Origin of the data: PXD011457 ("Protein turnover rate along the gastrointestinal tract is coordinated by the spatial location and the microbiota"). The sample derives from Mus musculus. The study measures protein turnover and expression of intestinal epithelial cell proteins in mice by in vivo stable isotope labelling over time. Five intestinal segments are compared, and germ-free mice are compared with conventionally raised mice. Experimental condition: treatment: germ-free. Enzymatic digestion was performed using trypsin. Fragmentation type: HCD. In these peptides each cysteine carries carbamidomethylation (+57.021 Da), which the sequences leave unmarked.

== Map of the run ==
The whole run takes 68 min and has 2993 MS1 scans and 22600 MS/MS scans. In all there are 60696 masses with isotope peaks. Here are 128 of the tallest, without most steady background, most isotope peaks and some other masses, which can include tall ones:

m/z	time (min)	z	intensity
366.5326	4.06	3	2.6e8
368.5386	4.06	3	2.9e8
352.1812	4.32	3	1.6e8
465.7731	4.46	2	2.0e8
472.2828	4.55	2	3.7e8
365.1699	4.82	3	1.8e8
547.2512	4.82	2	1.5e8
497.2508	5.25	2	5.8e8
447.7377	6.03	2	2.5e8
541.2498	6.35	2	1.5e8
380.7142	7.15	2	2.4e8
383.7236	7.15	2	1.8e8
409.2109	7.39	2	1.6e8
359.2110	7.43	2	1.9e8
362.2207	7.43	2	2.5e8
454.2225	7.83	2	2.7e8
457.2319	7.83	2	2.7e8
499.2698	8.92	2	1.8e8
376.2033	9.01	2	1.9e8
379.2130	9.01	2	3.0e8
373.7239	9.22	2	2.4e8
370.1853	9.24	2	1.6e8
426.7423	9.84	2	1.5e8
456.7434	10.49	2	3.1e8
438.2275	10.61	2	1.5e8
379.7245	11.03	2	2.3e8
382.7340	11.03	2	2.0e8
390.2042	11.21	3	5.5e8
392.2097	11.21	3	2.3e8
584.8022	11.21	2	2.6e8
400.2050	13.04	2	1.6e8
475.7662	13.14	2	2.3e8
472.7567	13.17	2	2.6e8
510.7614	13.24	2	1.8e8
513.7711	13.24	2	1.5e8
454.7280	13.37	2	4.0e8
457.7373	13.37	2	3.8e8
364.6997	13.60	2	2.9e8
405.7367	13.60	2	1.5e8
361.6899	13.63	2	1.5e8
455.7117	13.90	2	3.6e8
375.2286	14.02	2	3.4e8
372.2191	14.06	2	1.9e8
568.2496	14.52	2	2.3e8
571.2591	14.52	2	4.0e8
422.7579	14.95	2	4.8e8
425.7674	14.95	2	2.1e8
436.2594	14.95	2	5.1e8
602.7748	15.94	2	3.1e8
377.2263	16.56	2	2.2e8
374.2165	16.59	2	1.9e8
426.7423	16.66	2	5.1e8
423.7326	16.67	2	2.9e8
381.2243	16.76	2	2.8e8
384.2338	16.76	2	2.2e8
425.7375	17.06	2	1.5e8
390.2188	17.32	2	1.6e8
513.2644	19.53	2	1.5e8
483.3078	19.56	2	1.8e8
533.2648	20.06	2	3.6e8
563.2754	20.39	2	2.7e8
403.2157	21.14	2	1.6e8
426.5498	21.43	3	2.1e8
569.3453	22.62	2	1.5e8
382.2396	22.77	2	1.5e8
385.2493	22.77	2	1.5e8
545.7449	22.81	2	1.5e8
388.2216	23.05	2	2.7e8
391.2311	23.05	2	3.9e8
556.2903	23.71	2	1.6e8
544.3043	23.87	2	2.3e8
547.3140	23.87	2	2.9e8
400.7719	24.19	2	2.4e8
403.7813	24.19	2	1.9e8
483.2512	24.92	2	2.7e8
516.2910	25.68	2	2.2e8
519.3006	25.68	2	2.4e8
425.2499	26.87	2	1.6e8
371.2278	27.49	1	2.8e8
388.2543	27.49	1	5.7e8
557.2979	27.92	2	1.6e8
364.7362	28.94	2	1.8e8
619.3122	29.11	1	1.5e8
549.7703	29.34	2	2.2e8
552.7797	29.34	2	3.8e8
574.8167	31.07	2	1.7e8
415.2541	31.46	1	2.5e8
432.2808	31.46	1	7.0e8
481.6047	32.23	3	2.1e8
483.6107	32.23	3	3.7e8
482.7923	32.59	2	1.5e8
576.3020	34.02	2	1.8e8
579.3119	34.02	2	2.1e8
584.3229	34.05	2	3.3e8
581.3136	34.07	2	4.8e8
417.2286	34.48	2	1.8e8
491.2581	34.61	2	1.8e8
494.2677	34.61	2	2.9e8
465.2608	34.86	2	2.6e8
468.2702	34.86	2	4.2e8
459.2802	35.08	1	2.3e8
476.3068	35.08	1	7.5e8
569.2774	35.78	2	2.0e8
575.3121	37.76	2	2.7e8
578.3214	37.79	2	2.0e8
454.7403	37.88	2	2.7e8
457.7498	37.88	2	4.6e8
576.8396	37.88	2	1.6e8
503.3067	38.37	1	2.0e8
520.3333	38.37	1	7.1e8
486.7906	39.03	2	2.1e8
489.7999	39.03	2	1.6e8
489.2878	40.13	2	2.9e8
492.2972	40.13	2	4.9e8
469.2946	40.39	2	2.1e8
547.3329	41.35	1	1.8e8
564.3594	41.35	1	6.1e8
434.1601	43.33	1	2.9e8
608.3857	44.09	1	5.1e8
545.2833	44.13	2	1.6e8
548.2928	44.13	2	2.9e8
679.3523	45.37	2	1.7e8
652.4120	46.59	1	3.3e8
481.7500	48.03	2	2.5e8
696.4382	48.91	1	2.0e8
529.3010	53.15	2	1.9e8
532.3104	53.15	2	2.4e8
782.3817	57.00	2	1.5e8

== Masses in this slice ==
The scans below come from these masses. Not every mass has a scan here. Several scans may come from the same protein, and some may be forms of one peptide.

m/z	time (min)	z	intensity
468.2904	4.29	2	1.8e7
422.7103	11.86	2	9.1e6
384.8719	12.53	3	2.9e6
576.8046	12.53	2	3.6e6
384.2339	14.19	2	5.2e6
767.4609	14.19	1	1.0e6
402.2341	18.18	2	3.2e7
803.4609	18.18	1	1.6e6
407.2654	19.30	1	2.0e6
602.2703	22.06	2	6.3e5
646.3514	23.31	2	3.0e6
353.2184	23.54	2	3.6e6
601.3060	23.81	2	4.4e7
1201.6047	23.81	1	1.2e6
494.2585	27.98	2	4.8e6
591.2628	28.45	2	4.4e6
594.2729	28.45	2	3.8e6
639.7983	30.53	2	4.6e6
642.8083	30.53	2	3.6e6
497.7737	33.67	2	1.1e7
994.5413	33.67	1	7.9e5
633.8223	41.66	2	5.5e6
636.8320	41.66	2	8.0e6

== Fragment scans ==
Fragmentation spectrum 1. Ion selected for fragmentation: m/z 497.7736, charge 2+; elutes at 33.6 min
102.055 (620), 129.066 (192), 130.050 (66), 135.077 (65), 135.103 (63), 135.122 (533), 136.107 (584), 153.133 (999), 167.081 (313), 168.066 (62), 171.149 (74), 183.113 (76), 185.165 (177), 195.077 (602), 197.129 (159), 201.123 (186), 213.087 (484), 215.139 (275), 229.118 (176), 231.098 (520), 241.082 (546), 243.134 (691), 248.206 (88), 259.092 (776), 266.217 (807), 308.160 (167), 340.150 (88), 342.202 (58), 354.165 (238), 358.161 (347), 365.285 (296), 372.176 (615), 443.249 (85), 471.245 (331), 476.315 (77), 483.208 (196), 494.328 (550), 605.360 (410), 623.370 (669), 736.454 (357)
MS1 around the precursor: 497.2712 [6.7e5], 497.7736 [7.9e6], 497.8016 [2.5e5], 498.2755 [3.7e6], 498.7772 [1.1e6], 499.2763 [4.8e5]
Annotation: y1 = 153.133; y2 = 266.217; y3 = 365.285; y4 = 494.328; y5 = 623.370; y6 = 736.454; b2 = 259.092; b3 = 372.176; y1-18 = 135.122; y1-17 = 136.107; y2-18 = 248.206; y4-18 = 476.315; y5-18 = 605.360; b2-18 = 241.082; b3-18 = 354.165; b4-18 = 483.208; a1 = 102.055; a2 = 231.098; int(EV-28) = 201.123; int(EL-28) = 215.139; int(EV) = 229.118; int(EL) = 243.134; int(EEV-18) = 340.150; int(EVI) = 342.202; int(EEV) = 358.161; int(LEEV) = 471.245
Best hit: EELEEVIK[+6.0201]
Posterior probability: 95%

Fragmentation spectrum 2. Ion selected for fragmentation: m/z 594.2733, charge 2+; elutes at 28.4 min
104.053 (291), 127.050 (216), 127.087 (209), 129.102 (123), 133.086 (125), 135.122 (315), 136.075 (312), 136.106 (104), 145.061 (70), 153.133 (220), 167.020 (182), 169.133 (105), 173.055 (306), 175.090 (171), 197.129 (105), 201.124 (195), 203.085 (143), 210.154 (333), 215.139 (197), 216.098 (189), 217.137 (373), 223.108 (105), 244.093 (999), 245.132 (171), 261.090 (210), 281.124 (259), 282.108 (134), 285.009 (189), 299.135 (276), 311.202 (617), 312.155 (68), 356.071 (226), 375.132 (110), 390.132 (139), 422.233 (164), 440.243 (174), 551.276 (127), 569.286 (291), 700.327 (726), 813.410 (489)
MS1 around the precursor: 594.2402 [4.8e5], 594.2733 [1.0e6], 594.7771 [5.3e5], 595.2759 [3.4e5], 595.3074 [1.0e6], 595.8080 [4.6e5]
Annotation: y1 = 153.133; y2 = 210.154; y3 = 311.202; y4 = 440.243; y5 = 569.286; y6 = 700.327; y7 = 813.410; b2 = 173.055; b3 = 244.093; b4 = 375.132; y1-18 = 135.122; y1-17 = 136.106; y4-18 = 422.233; y5-18 = 551.276; a2 = 145.061; a3 = 216.098; int(AM-28) = 175.090; int(AM) = 203.085; int(MI-28) = 217.137; int(MI) = 245.132; int(ME) = 261.090; int(MEE) = 390.132; imm. M = 104.053
Best hit: GDAMIMEETGK[+6.0201]
Posterior probability: 99%

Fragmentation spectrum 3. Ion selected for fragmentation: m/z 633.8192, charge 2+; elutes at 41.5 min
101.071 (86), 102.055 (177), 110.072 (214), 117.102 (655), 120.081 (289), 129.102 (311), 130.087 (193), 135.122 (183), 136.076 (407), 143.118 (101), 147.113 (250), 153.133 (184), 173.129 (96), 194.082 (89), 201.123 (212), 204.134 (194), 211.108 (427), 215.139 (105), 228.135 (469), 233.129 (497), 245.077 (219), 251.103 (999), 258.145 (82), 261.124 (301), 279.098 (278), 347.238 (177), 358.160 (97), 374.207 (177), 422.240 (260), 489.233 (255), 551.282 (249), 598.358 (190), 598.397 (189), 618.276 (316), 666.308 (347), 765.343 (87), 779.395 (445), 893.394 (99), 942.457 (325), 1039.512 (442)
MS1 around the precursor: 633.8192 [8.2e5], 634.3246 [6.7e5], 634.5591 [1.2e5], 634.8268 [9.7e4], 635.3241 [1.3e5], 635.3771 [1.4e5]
Annotation: y1 = 147.113; y3 = 422.240; y4 = 551.282; y5 = 666.308; y6 = 779.395; y7 = 942.457; y8 = 1039.512; b2 = 228.135; y1-18 = 129.102; y1-17 = 130.087; y2-17 = 258.145; b2-17 = 211.108; int(LDE) = 358.160; int(PYL) = 374.207; int(PYLD) = 489.233; int(PYLDE) = 618.276; int(PYLDEF) = 765.343; imm. Q = 101.071; imm. E = 102.055; imm. F = 120.081; imm. Y = 136.076
Best hit: VQPYLDEFQK
Posterior probability: 99%

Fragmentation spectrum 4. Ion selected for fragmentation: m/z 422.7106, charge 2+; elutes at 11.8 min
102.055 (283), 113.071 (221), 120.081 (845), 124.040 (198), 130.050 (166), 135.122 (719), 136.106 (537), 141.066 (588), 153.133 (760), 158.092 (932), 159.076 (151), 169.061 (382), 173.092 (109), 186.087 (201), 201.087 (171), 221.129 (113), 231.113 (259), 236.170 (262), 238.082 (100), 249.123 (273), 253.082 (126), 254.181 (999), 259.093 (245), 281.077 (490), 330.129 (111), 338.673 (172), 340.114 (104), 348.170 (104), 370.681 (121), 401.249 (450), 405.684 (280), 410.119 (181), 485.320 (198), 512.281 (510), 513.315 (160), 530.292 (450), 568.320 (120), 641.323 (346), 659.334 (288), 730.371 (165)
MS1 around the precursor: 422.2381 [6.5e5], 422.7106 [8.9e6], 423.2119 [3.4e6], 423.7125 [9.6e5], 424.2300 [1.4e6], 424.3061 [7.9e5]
Annotation: y1 = 153.133; y2 = 254.181; y3 = 401.249; y4 = 530.292; y5 = 659.334; y6 = 730.371; b2 = 186.087; y1-18 = 135.122; y1-17 = 136.106; y2-18 = 236.170; y4-18 = 512.281; y5-18 = 641.323; b2-17 = 169.061; a2 = 158.092; int(AE-28) = 173.092; int(AE) = 201.087; int(FT-28) = 221.129; int(FT-18) = 231.113; int(FT) = 249.123; int(EE) = 259.093; int(AEE) = 330.129; imm. E = 102.055; imm. F = 120.081
Best hit: NAEEFTK[+6.0201]
Posterior probability: 99%

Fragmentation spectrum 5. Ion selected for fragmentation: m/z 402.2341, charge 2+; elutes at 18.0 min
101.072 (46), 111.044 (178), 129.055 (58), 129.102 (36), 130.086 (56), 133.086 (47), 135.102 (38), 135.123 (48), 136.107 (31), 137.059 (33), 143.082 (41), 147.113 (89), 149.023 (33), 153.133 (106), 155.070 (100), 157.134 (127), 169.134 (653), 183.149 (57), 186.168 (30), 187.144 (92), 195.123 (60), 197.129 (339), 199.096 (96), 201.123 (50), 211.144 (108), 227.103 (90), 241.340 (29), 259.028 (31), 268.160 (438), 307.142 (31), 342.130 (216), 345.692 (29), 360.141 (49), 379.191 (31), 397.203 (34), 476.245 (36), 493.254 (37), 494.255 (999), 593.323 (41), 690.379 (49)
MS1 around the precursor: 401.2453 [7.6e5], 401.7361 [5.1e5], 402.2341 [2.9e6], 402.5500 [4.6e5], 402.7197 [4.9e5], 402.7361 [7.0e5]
Annotation: y1 = 153.133; y2 = 268.160; y3 = 397.203; y4 = 494.255; y5 = 593.323; y6 = 690.379; y6(2+) = 345.692; b2 = 211.144; y1-18 = 135.123; y1-17 = 136.107; y3-18 = 379.191; y4-18 = 476.245; a2 = 183.149; int(PV-28) = 169.134; int(PV) = 197.129; int(PE) = 227.103; int(PED) = 342.130
Best hit: IPVPEDK[+6.0201]
Posterior probability: 99%

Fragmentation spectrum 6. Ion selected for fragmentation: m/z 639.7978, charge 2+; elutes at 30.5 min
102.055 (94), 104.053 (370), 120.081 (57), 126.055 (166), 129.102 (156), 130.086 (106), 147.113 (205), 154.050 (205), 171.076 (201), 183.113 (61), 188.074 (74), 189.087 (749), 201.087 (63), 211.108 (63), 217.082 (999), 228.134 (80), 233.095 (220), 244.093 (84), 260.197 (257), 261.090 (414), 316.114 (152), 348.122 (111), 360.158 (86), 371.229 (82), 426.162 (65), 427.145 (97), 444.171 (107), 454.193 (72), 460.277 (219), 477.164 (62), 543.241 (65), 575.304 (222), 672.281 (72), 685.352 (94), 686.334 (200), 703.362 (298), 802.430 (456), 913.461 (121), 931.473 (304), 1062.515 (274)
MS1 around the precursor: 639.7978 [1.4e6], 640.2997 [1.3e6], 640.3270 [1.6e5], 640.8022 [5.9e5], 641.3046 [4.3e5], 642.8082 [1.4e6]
Annotation: y1 = 147.113; y2 = 260.197; y4 = 460.277; y5 = 575.304; y6 = 703.362; y7 = 802.430; y8 = 931.473; y9 = 1062.515; b2 = 217.082; b3 = 348.122; b4 = 477.164; y1-18 = 129.102; y1-17 = 130.086; y3-18 = 371.229; y6-18 = 685.352; y6-17 = 686.334; y8-18 = 913.461; a2 = 189.087; int(AE) = 201.087; int(VQ) = 228.134; int(EM-28) = 233.095; int(QD) = 244.093; int(EM) = 261.090; int(DAE) = 316.114; int(MEV) = 360.158; int(QDAE) = 444.171; imm. E = 102.055; imm. M = 104.053
Best hit: SEMEVQDAELK
Posterior probability: 99%

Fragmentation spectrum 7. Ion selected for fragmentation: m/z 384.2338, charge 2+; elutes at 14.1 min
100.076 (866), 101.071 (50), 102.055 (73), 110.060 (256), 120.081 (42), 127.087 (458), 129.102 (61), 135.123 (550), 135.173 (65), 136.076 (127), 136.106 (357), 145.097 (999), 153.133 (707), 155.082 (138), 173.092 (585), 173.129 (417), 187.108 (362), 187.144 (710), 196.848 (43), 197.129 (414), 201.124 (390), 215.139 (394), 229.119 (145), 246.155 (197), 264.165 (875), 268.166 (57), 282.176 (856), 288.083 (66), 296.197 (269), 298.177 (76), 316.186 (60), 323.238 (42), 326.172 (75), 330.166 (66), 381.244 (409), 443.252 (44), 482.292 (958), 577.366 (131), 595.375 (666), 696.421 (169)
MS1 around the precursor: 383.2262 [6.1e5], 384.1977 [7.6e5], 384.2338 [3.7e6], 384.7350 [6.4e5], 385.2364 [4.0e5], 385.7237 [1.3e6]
Annotation: y1 = 153.133; y2 = 282.176; y3 = 381.244; y4 = 482.292; y5 = 595.375; y6 = 696.421; b2 = 173.092; y1-18 = 135.123; y1-17 = 136.106; y2-18 = 264.165; y5-18 = 577.366; b2-18 = 155.082; b3-18 = 268.166; a2 = 145.097; int(TV-28) = 173.129; int(TL-28) = 187.144; int(TL-18) = 197.129; int(TV) = 201.124; int(TL) = 215.139; int(VE) = 229.119; int(TLT-18) = 298.177; int(TLT) = 316.186; int(TVE) = 330.166; int(LTVE) = 443.252; imm. E = 102.055
Best hit: ATLTVEK[+6.0201]
Posterior probability: 99%

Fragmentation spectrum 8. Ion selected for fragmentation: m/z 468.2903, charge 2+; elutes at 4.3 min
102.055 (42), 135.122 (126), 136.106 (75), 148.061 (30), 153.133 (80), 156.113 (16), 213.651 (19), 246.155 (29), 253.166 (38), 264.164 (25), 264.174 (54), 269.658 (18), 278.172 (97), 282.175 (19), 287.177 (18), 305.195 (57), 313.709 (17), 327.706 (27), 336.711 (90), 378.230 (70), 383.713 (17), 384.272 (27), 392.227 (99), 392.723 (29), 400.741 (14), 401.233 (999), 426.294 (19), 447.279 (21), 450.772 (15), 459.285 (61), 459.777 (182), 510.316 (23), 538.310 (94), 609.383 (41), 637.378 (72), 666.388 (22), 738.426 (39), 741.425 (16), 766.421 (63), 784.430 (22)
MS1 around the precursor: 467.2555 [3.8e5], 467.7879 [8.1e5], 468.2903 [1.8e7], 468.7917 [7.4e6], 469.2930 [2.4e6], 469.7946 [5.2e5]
Annotation: y1 = 153.133; y2 = 282.175; y6(2+) = 401.233; b3 = 426.294; b4(2+) = 278.172; b5(2+) = 327.706; b6(2+) = 392.227; y1-18 = 135.122; y1-17 = 136.106; y2-18 = 264.164; y6-17 = 784.430; y6-17(2+) = 392.723; b4-17 = 538.310; b4-17(2+) = 269.658; b5-17 = 637.378; b6-17 = 766.421; b6-17(2+) = 383.713; p-18(2+) = 459.285; p-17(2+) = 459.777; imm. E = 102.055
Best hit: K[+6.0201]R[+6.0201]EEVEK[+6.0201]
Posterior probability: 80%

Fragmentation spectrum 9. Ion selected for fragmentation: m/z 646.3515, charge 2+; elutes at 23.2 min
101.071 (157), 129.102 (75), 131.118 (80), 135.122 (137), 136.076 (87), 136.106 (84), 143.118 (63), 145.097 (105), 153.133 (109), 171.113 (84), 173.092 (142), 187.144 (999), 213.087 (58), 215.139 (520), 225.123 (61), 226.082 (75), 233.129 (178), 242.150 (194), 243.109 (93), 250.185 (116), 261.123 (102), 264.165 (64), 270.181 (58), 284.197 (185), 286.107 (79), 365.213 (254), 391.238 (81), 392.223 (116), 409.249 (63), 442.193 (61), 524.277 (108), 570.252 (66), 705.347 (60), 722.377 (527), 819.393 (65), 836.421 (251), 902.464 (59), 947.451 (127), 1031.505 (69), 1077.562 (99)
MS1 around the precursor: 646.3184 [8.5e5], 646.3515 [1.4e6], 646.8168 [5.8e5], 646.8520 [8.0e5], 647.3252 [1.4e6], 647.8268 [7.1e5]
Annotation: y1 = 153.133; y3 = 409.249; y4 = 524.277; y6 = 722.377; y7 = 836.421; y9 = 1077.562; b2 = 215.139; y1-18 = 135.122; y1-17 = 136.106; y2-17 = 264.165; y3-18 = 391.238; y3-17 = 392.223; y6-17 = 705.347; y7-17 = 819.393; y8-17 = 947.451; a2 = 187.144; int(IQ) = 242.150; int(QN) = 243.109; int(PTDQ) = 442.193; int(PTDQQ) = 570.252; imm. Q = 101.071
Best hit: TIIQNPTDQQK[+6.0201]
Posterior probability: 99%

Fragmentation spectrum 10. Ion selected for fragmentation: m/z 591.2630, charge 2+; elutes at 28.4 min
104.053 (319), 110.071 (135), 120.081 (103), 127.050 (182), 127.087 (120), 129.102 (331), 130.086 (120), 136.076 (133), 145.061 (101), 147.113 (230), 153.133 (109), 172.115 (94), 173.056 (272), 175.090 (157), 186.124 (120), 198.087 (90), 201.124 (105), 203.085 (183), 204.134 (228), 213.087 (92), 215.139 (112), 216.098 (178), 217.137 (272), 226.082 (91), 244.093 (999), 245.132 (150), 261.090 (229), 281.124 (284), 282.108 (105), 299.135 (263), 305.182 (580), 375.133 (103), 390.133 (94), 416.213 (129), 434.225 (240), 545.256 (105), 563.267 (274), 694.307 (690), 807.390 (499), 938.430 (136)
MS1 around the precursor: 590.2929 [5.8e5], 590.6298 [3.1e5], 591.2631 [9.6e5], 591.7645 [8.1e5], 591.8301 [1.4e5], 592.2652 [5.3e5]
Compared with scan 2, the neutral mass is about 6.02 Da lighter. Recurring here: scan 2's b2, b3 and b4. Shifted by that mass: that scan's y1 to 147.113, y2 to 204.134, y3 to 305.182, y4 to 434.225, y5 to 563.267.
Annotation: y1 = 147.113; y2 = 204.134; y3 = 305.182; y4 = 434.225; y5 = 563.267; y6 = 694.307; y7 = 807.390; y8 = 938.430; b2 = 173.056; b3 = 244.093; b4 = 375.133; y1-18 = 129.102; y1-17 = 130.086; y2-18 = 186.124; y4-18 = 416.213; y5-18 = 545.256; b3-18 = 226.082; a2 = 145.061; a3 = 216.098; int(AM-28) = 175.090; int(AM) = 203.085; int(MI-28) = 217.137; int(MI) = 245.132; int(ME) = 261.090; int(MEE) = 390.133; imm. M = 104.053
Best hit: GDAMIMEETGK
Posterior probability: 99%

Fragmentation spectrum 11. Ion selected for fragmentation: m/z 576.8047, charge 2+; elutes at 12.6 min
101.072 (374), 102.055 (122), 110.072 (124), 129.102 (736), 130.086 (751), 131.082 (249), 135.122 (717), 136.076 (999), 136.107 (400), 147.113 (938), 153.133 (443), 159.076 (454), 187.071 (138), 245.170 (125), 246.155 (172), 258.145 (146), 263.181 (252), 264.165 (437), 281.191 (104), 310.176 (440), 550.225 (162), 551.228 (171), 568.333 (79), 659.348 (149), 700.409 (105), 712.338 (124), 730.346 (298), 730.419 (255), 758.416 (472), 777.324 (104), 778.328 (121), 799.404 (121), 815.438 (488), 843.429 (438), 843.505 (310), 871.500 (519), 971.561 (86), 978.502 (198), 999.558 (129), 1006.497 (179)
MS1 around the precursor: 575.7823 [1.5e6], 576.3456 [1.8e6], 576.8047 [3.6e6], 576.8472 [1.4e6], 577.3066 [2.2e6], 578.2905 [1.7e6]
Annotation: y1 = 147.113; y2 = 310.176; b2 = 187.071; b7 = 730.346; b8 = 843.429; b9 = 1006.497; y1-18 = 129.102; y1-17 = 130.086; b7-18 = 712.338; a2 = 159.076; a8 = 815.438; a9 = 978.502; imm. Q = 101.072; imm. Y = 136.076
Best hit: DAGQRTTIYK
Posterior probability: 90%

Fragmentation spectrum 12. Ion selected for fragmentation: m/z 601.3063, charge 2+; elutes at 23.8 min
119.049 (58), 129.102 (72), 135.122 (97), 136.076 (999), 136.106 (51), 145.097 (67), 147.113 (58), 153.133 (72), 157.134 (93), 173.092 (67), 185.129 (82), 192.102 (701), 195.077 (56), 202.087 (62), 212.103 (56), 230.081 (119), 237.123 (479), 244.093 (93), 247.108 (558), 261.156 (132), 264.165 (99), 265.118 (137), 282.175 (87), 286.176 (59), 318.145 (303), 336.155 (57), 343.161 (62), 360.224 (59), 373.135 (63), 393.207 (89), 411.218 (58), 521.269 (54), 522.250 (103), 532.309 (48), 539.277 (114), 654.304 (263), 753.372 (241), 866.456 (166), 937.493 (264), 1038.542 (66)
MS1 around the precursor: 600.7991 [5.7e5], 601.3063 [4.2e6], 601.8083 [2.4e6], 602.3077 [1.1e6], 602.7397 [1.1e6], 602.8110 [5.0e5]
Annotation: y1 = 153.133; y2 = 282.175; y3 = 411.218; y4 = 539.277; y5 = 654.304; y6 = 753.372; y7 = 866.456; y8 = 937.493; y9 = 1038.542; b2 = 265.118; b3 = 336.155; y1-18 = 135.122; y1-17 = 136.106; y2-18 = 264.165; y3-18 = 393.207; y4-18 = 521.269; y4-17 = 522.250; b2-18 = 247.108; b3-18 = 318.145; a2 = 237.123; int(TA-28) = 145.097; int(AL-28) = 157.134; int(TA) = 173.092; int(AL) = 185.129; int(DQ) = 244.093; int(TAL) = 286.176; int(VDQ) = 343.161; int(DQE) = 373.135; imm. Y = 136.076
Best hit: YTALVDQEEK[+6.0201]
Posterior probability: 99%

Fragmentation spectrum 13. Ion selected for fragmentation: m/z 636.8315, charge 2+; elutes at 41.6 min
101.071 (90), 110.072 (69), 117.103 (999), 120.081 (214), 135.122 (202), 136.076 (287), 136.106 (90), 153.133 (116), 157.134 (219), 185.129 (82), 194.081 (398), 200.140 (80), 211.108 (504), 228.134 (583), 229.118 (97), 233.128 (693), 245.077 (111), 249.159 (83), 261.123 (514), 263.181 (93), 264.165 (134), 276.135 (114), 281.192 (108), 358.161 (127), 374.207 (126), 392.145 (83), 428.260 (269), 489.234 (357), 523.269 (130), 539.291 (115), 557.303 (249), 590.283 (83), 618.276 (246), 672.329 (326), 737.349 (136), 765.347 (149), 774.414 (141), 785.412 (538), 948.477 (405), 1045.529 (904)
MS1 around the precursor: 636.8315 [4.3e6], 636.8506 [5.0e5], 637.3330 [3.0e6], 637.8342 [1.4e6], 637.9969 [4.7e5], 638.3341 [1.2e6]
Against scan 3, this peptide measures about 6.02 Da heavier. The peaks in common include that scan's b2. Moved by the same mass: scan 3's y1 to 153.133, y3 to 428.260, y4 to 557.303, y5 to 672.329, y6 to 785.412.
Annotation: y1 = 153.133; y2 = 281.192; y3 = 428.260; y4 = 557.303; y5 = 672.329; y6 = 785.412; y7 = 948.477; y8 = 1045.529; y8(2+) = 523.269; b2 = 228.134; y1-18 = 135.122; y1-17 = 136.106; y2-18 = 263.181; y2-17 = 264.165; y4-18 = 539.291; b2-17 = 211.108; a2 = 200.140; int(LD) = 229.118; int(PY-28) = 233.128; int(DE) = 245.077; int(PY) = 261.123; int(FQ) = 276.135; int(LDE) = 358.161; int(PYL) = 374.207; int(DEF) = 392.145; int(PYLD) = 489.234; int(PYLDE) = 618.276; int(PYLDEF) = 765.347; imm. Q = 101.071; imm. F = 120.081; imm. Y = 136.076
Best hit: VQPYLDEFQK[+6.0201]
Posterior probability: 99%

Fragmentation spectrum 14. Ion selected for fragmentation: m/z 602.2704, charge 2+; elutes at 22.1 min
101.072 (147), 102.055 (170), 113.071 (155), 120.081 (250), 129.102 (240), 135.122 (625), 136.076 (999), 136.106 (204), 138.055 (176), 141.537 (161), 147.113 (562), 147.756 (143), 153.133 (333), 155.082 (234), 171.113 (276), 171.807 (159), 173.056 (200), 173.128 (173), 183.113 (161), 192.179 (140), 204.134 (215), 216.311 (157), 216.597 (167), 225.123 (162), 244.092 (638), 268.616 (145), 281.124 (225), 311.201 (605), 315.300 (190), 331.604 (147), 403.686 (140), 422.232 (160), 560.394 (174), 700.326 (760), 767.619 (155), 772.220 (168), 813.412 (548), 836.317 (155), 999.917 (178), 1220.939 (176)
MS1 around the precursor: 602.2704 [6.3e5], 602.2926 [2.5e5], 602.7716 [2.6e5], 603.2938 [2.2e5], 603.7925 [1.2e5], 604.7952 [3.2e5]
Relative to scan 2, the neutral mass is about 15.99 Da heavier. Shared peaks include scan 2's b2, b3, y1, y3, y6 and y7.
Annotation: y1 = 153.133; y3 = 311.201; y6 = 700.326; y7 = 813.412; b2 = 173.056; b3 = 244.092; y1-18 = 135.122; y1-17 = 136.106; y4-18 = 422.232; imm. E = 102.055
Best hit: GDAM[+15.9949]IMEETGK[+6.0201]
Posterior probability: 99%

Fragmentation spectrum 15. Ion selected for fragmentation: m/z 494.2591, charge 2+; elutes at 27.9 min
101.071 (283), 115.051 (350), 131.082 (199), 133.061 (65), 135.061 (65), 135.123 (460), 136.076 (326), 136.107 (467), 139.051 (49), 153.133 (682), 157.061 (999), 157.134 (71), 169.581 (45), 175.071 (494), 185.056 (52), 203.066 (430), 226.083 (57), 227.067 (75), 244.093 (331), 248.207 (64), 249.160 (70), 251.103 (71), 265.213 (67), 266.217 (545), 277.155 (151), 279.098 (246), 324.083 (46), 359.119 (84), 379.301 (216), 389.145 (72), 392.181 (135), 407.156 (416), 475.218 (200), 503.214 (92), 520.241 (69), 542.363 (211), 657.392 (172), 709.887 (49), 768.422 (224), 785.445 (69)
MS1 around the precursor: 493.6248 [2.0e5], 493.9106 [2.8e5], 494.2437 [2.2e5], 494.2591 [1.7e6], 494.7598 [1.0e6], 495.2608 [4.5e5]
Annotation: y1 = 153.133; y2 = 266.217; y3 = 379.301; y4 = 542.363; y5 = 657.392; y6 = 785.445; b2 = 203.066; y1-18 = 135.123; y1-17 = 136.107; y2-18 = 248.207; y6-17 = 768.422; b2-18 = 185.056; a2 = 175.071; int(DQ) = 244.093; int(YI-28) = 249.160; int(DY-28) = 251.103; int(YI) = 277.155; int(DY) = 279.098; int(DQD) = 359.119; int(DYI) = 392.181; int(QDY) = 407.156; int(QDYI) = 520.241; imm. Q = 101.071; imm. Y = 136.076
Best hit: SDQDYILK[+6.0201]
Posterior probability: 99%

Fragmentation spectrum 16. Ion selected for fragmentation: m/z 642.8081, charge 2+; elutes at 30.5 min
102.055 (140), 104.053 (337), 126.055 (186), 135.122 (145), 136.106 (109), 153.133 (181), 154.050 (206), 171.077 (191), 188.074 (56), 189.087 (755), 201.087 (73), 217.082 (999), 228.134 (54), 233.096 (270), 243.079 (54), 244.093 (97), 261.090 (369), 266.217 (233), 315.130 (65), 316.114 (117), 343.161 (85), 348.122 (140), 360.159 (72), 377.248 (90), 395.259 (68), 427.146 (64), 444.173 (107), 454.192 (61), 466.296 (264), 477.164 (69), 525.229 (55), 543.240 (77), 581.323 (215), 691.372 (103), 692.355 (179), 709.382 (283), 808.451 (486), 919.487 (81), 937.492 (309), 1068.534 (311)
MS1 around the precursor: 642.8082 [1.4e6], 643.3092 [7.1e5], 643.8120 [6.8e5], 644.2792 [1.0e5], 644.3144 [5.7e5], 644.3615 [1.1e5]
Against scan 6, this peptide measures about 6.02 Da heavier. Recurring here: scan 6's b2, b3 and b4. Moved by the same mass: that scan's y1 to 153.133, y2 to 266.217, y4 to 466.296, y5 to 581.323, y6 to 709.382.
Annotation: y1 = 153.133; y2 = 266.217; y3 = 395.259; y4 = 466.296; y5 = 581.323; y6 = 709.382; y7 = 808.451; y8 = 937.492; y9 = 1068.534; b2 = 217.082; b3 = 348.122; b4 = 477.164; y1-18 = 135.122; y1-17 = 136.106; y3-18 = 377.248; y6-18 = 691.372; y6-17 = 692.355; y8-18 = 919.487; a2 = 189.087; int(AE) = 201.087; int(VQ) = 228.134; int(EM-28) = 233.096; int(EM-18) = 243.079; int(QD) = 244.093; int(EM) = 261.090; int(QDA) = 315.130; int(DAE) = 316.114; int(VQD) = 343.161; int(MEV) = 360.159; int(QDAE) = 444.173; imm. E = 102.055; imm. M = 104.053
Best hit: SEMEVQDAELK[+6.0201]
Posterior probability: 99%

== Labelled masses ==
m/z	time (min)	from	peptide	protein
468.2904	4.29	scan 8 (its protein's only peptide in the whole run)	K[+6.0201]R[+6.0201]EEVEK[+6.0201] (uncertain)	Ppp1r9a, if the peptide is right (rests on one peptide)
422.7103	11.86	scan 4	NAEEFTK[+6.0201]	Ube2l3
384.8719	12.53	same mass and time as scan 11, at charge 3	DAGQRTTIYK	Pa2g4
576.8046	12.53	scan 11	DAGQRTTIYK	Pa2g4
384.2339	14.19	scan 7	ATLTVEK[+6.0201]	Igh
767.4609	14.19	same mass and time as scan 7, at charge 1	ATLTVEK[+6.0201]	Igh
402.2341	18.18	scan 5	IPVPEDK[+6.0201]	Atp5pd
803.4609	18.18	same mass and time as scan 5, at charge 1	IPVPEDK[+6.0201]	Atp5pd
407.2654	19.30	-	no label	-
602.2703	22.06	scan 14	GDAM[+15.9949]IMEETGK[+6.0201]	Pa2g4
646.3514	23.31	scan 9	TIIQNPTDQQK[+6.0201]	Pa2g4
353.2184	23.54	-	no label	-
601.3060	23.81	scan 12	YTALVDQEEK[+6.0201]	Atp5pd
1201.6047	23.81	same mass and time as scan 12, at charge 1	YTALVDQEEK[+6.0201]	Atp5pd
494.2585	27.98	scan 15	SDQDYILK[+6.0201]	Pa2g4
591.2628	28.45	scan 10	GDAMIMEETGK	Pa2g4
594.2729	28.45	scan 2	GDAMIMEETGK[+6.0201]	Pa2g4
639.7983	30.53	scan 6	SEMEVQDAELK	Pa2g4
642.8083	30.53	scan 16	SEMEVQDAELK[+6.0201]	Pa2g4
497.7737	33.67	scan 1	EELEEVIK[+6.0201]	Psma5 (or a close relative)
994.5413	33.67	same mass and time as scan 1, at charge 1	EELEEVIK[+6.0201]	Psma5 (or a close relative)
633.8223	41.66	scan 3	VQPYLDEFQK	Apoa1
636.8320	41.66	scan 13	VQPYLDEFQK[+6.0201]	Apoa1

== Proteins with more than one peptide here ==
- Scans 2, 6, 9, 10, 11, 14, 15 and 16: 5 peptides of Proliferation-associated protein 2G4 (Pa2g4, P50580). These scans cover residues 52-62, 94-101, 200-210, 239-248 and 345-355 of its 394 residues.
- Scans 5 and 12: 2 peptides of ATP synthase peripheral stalk subunit d, mitochondrial (Atp5pd, Q9DCX2). These scans cover residues 79-95 of its 161 residues.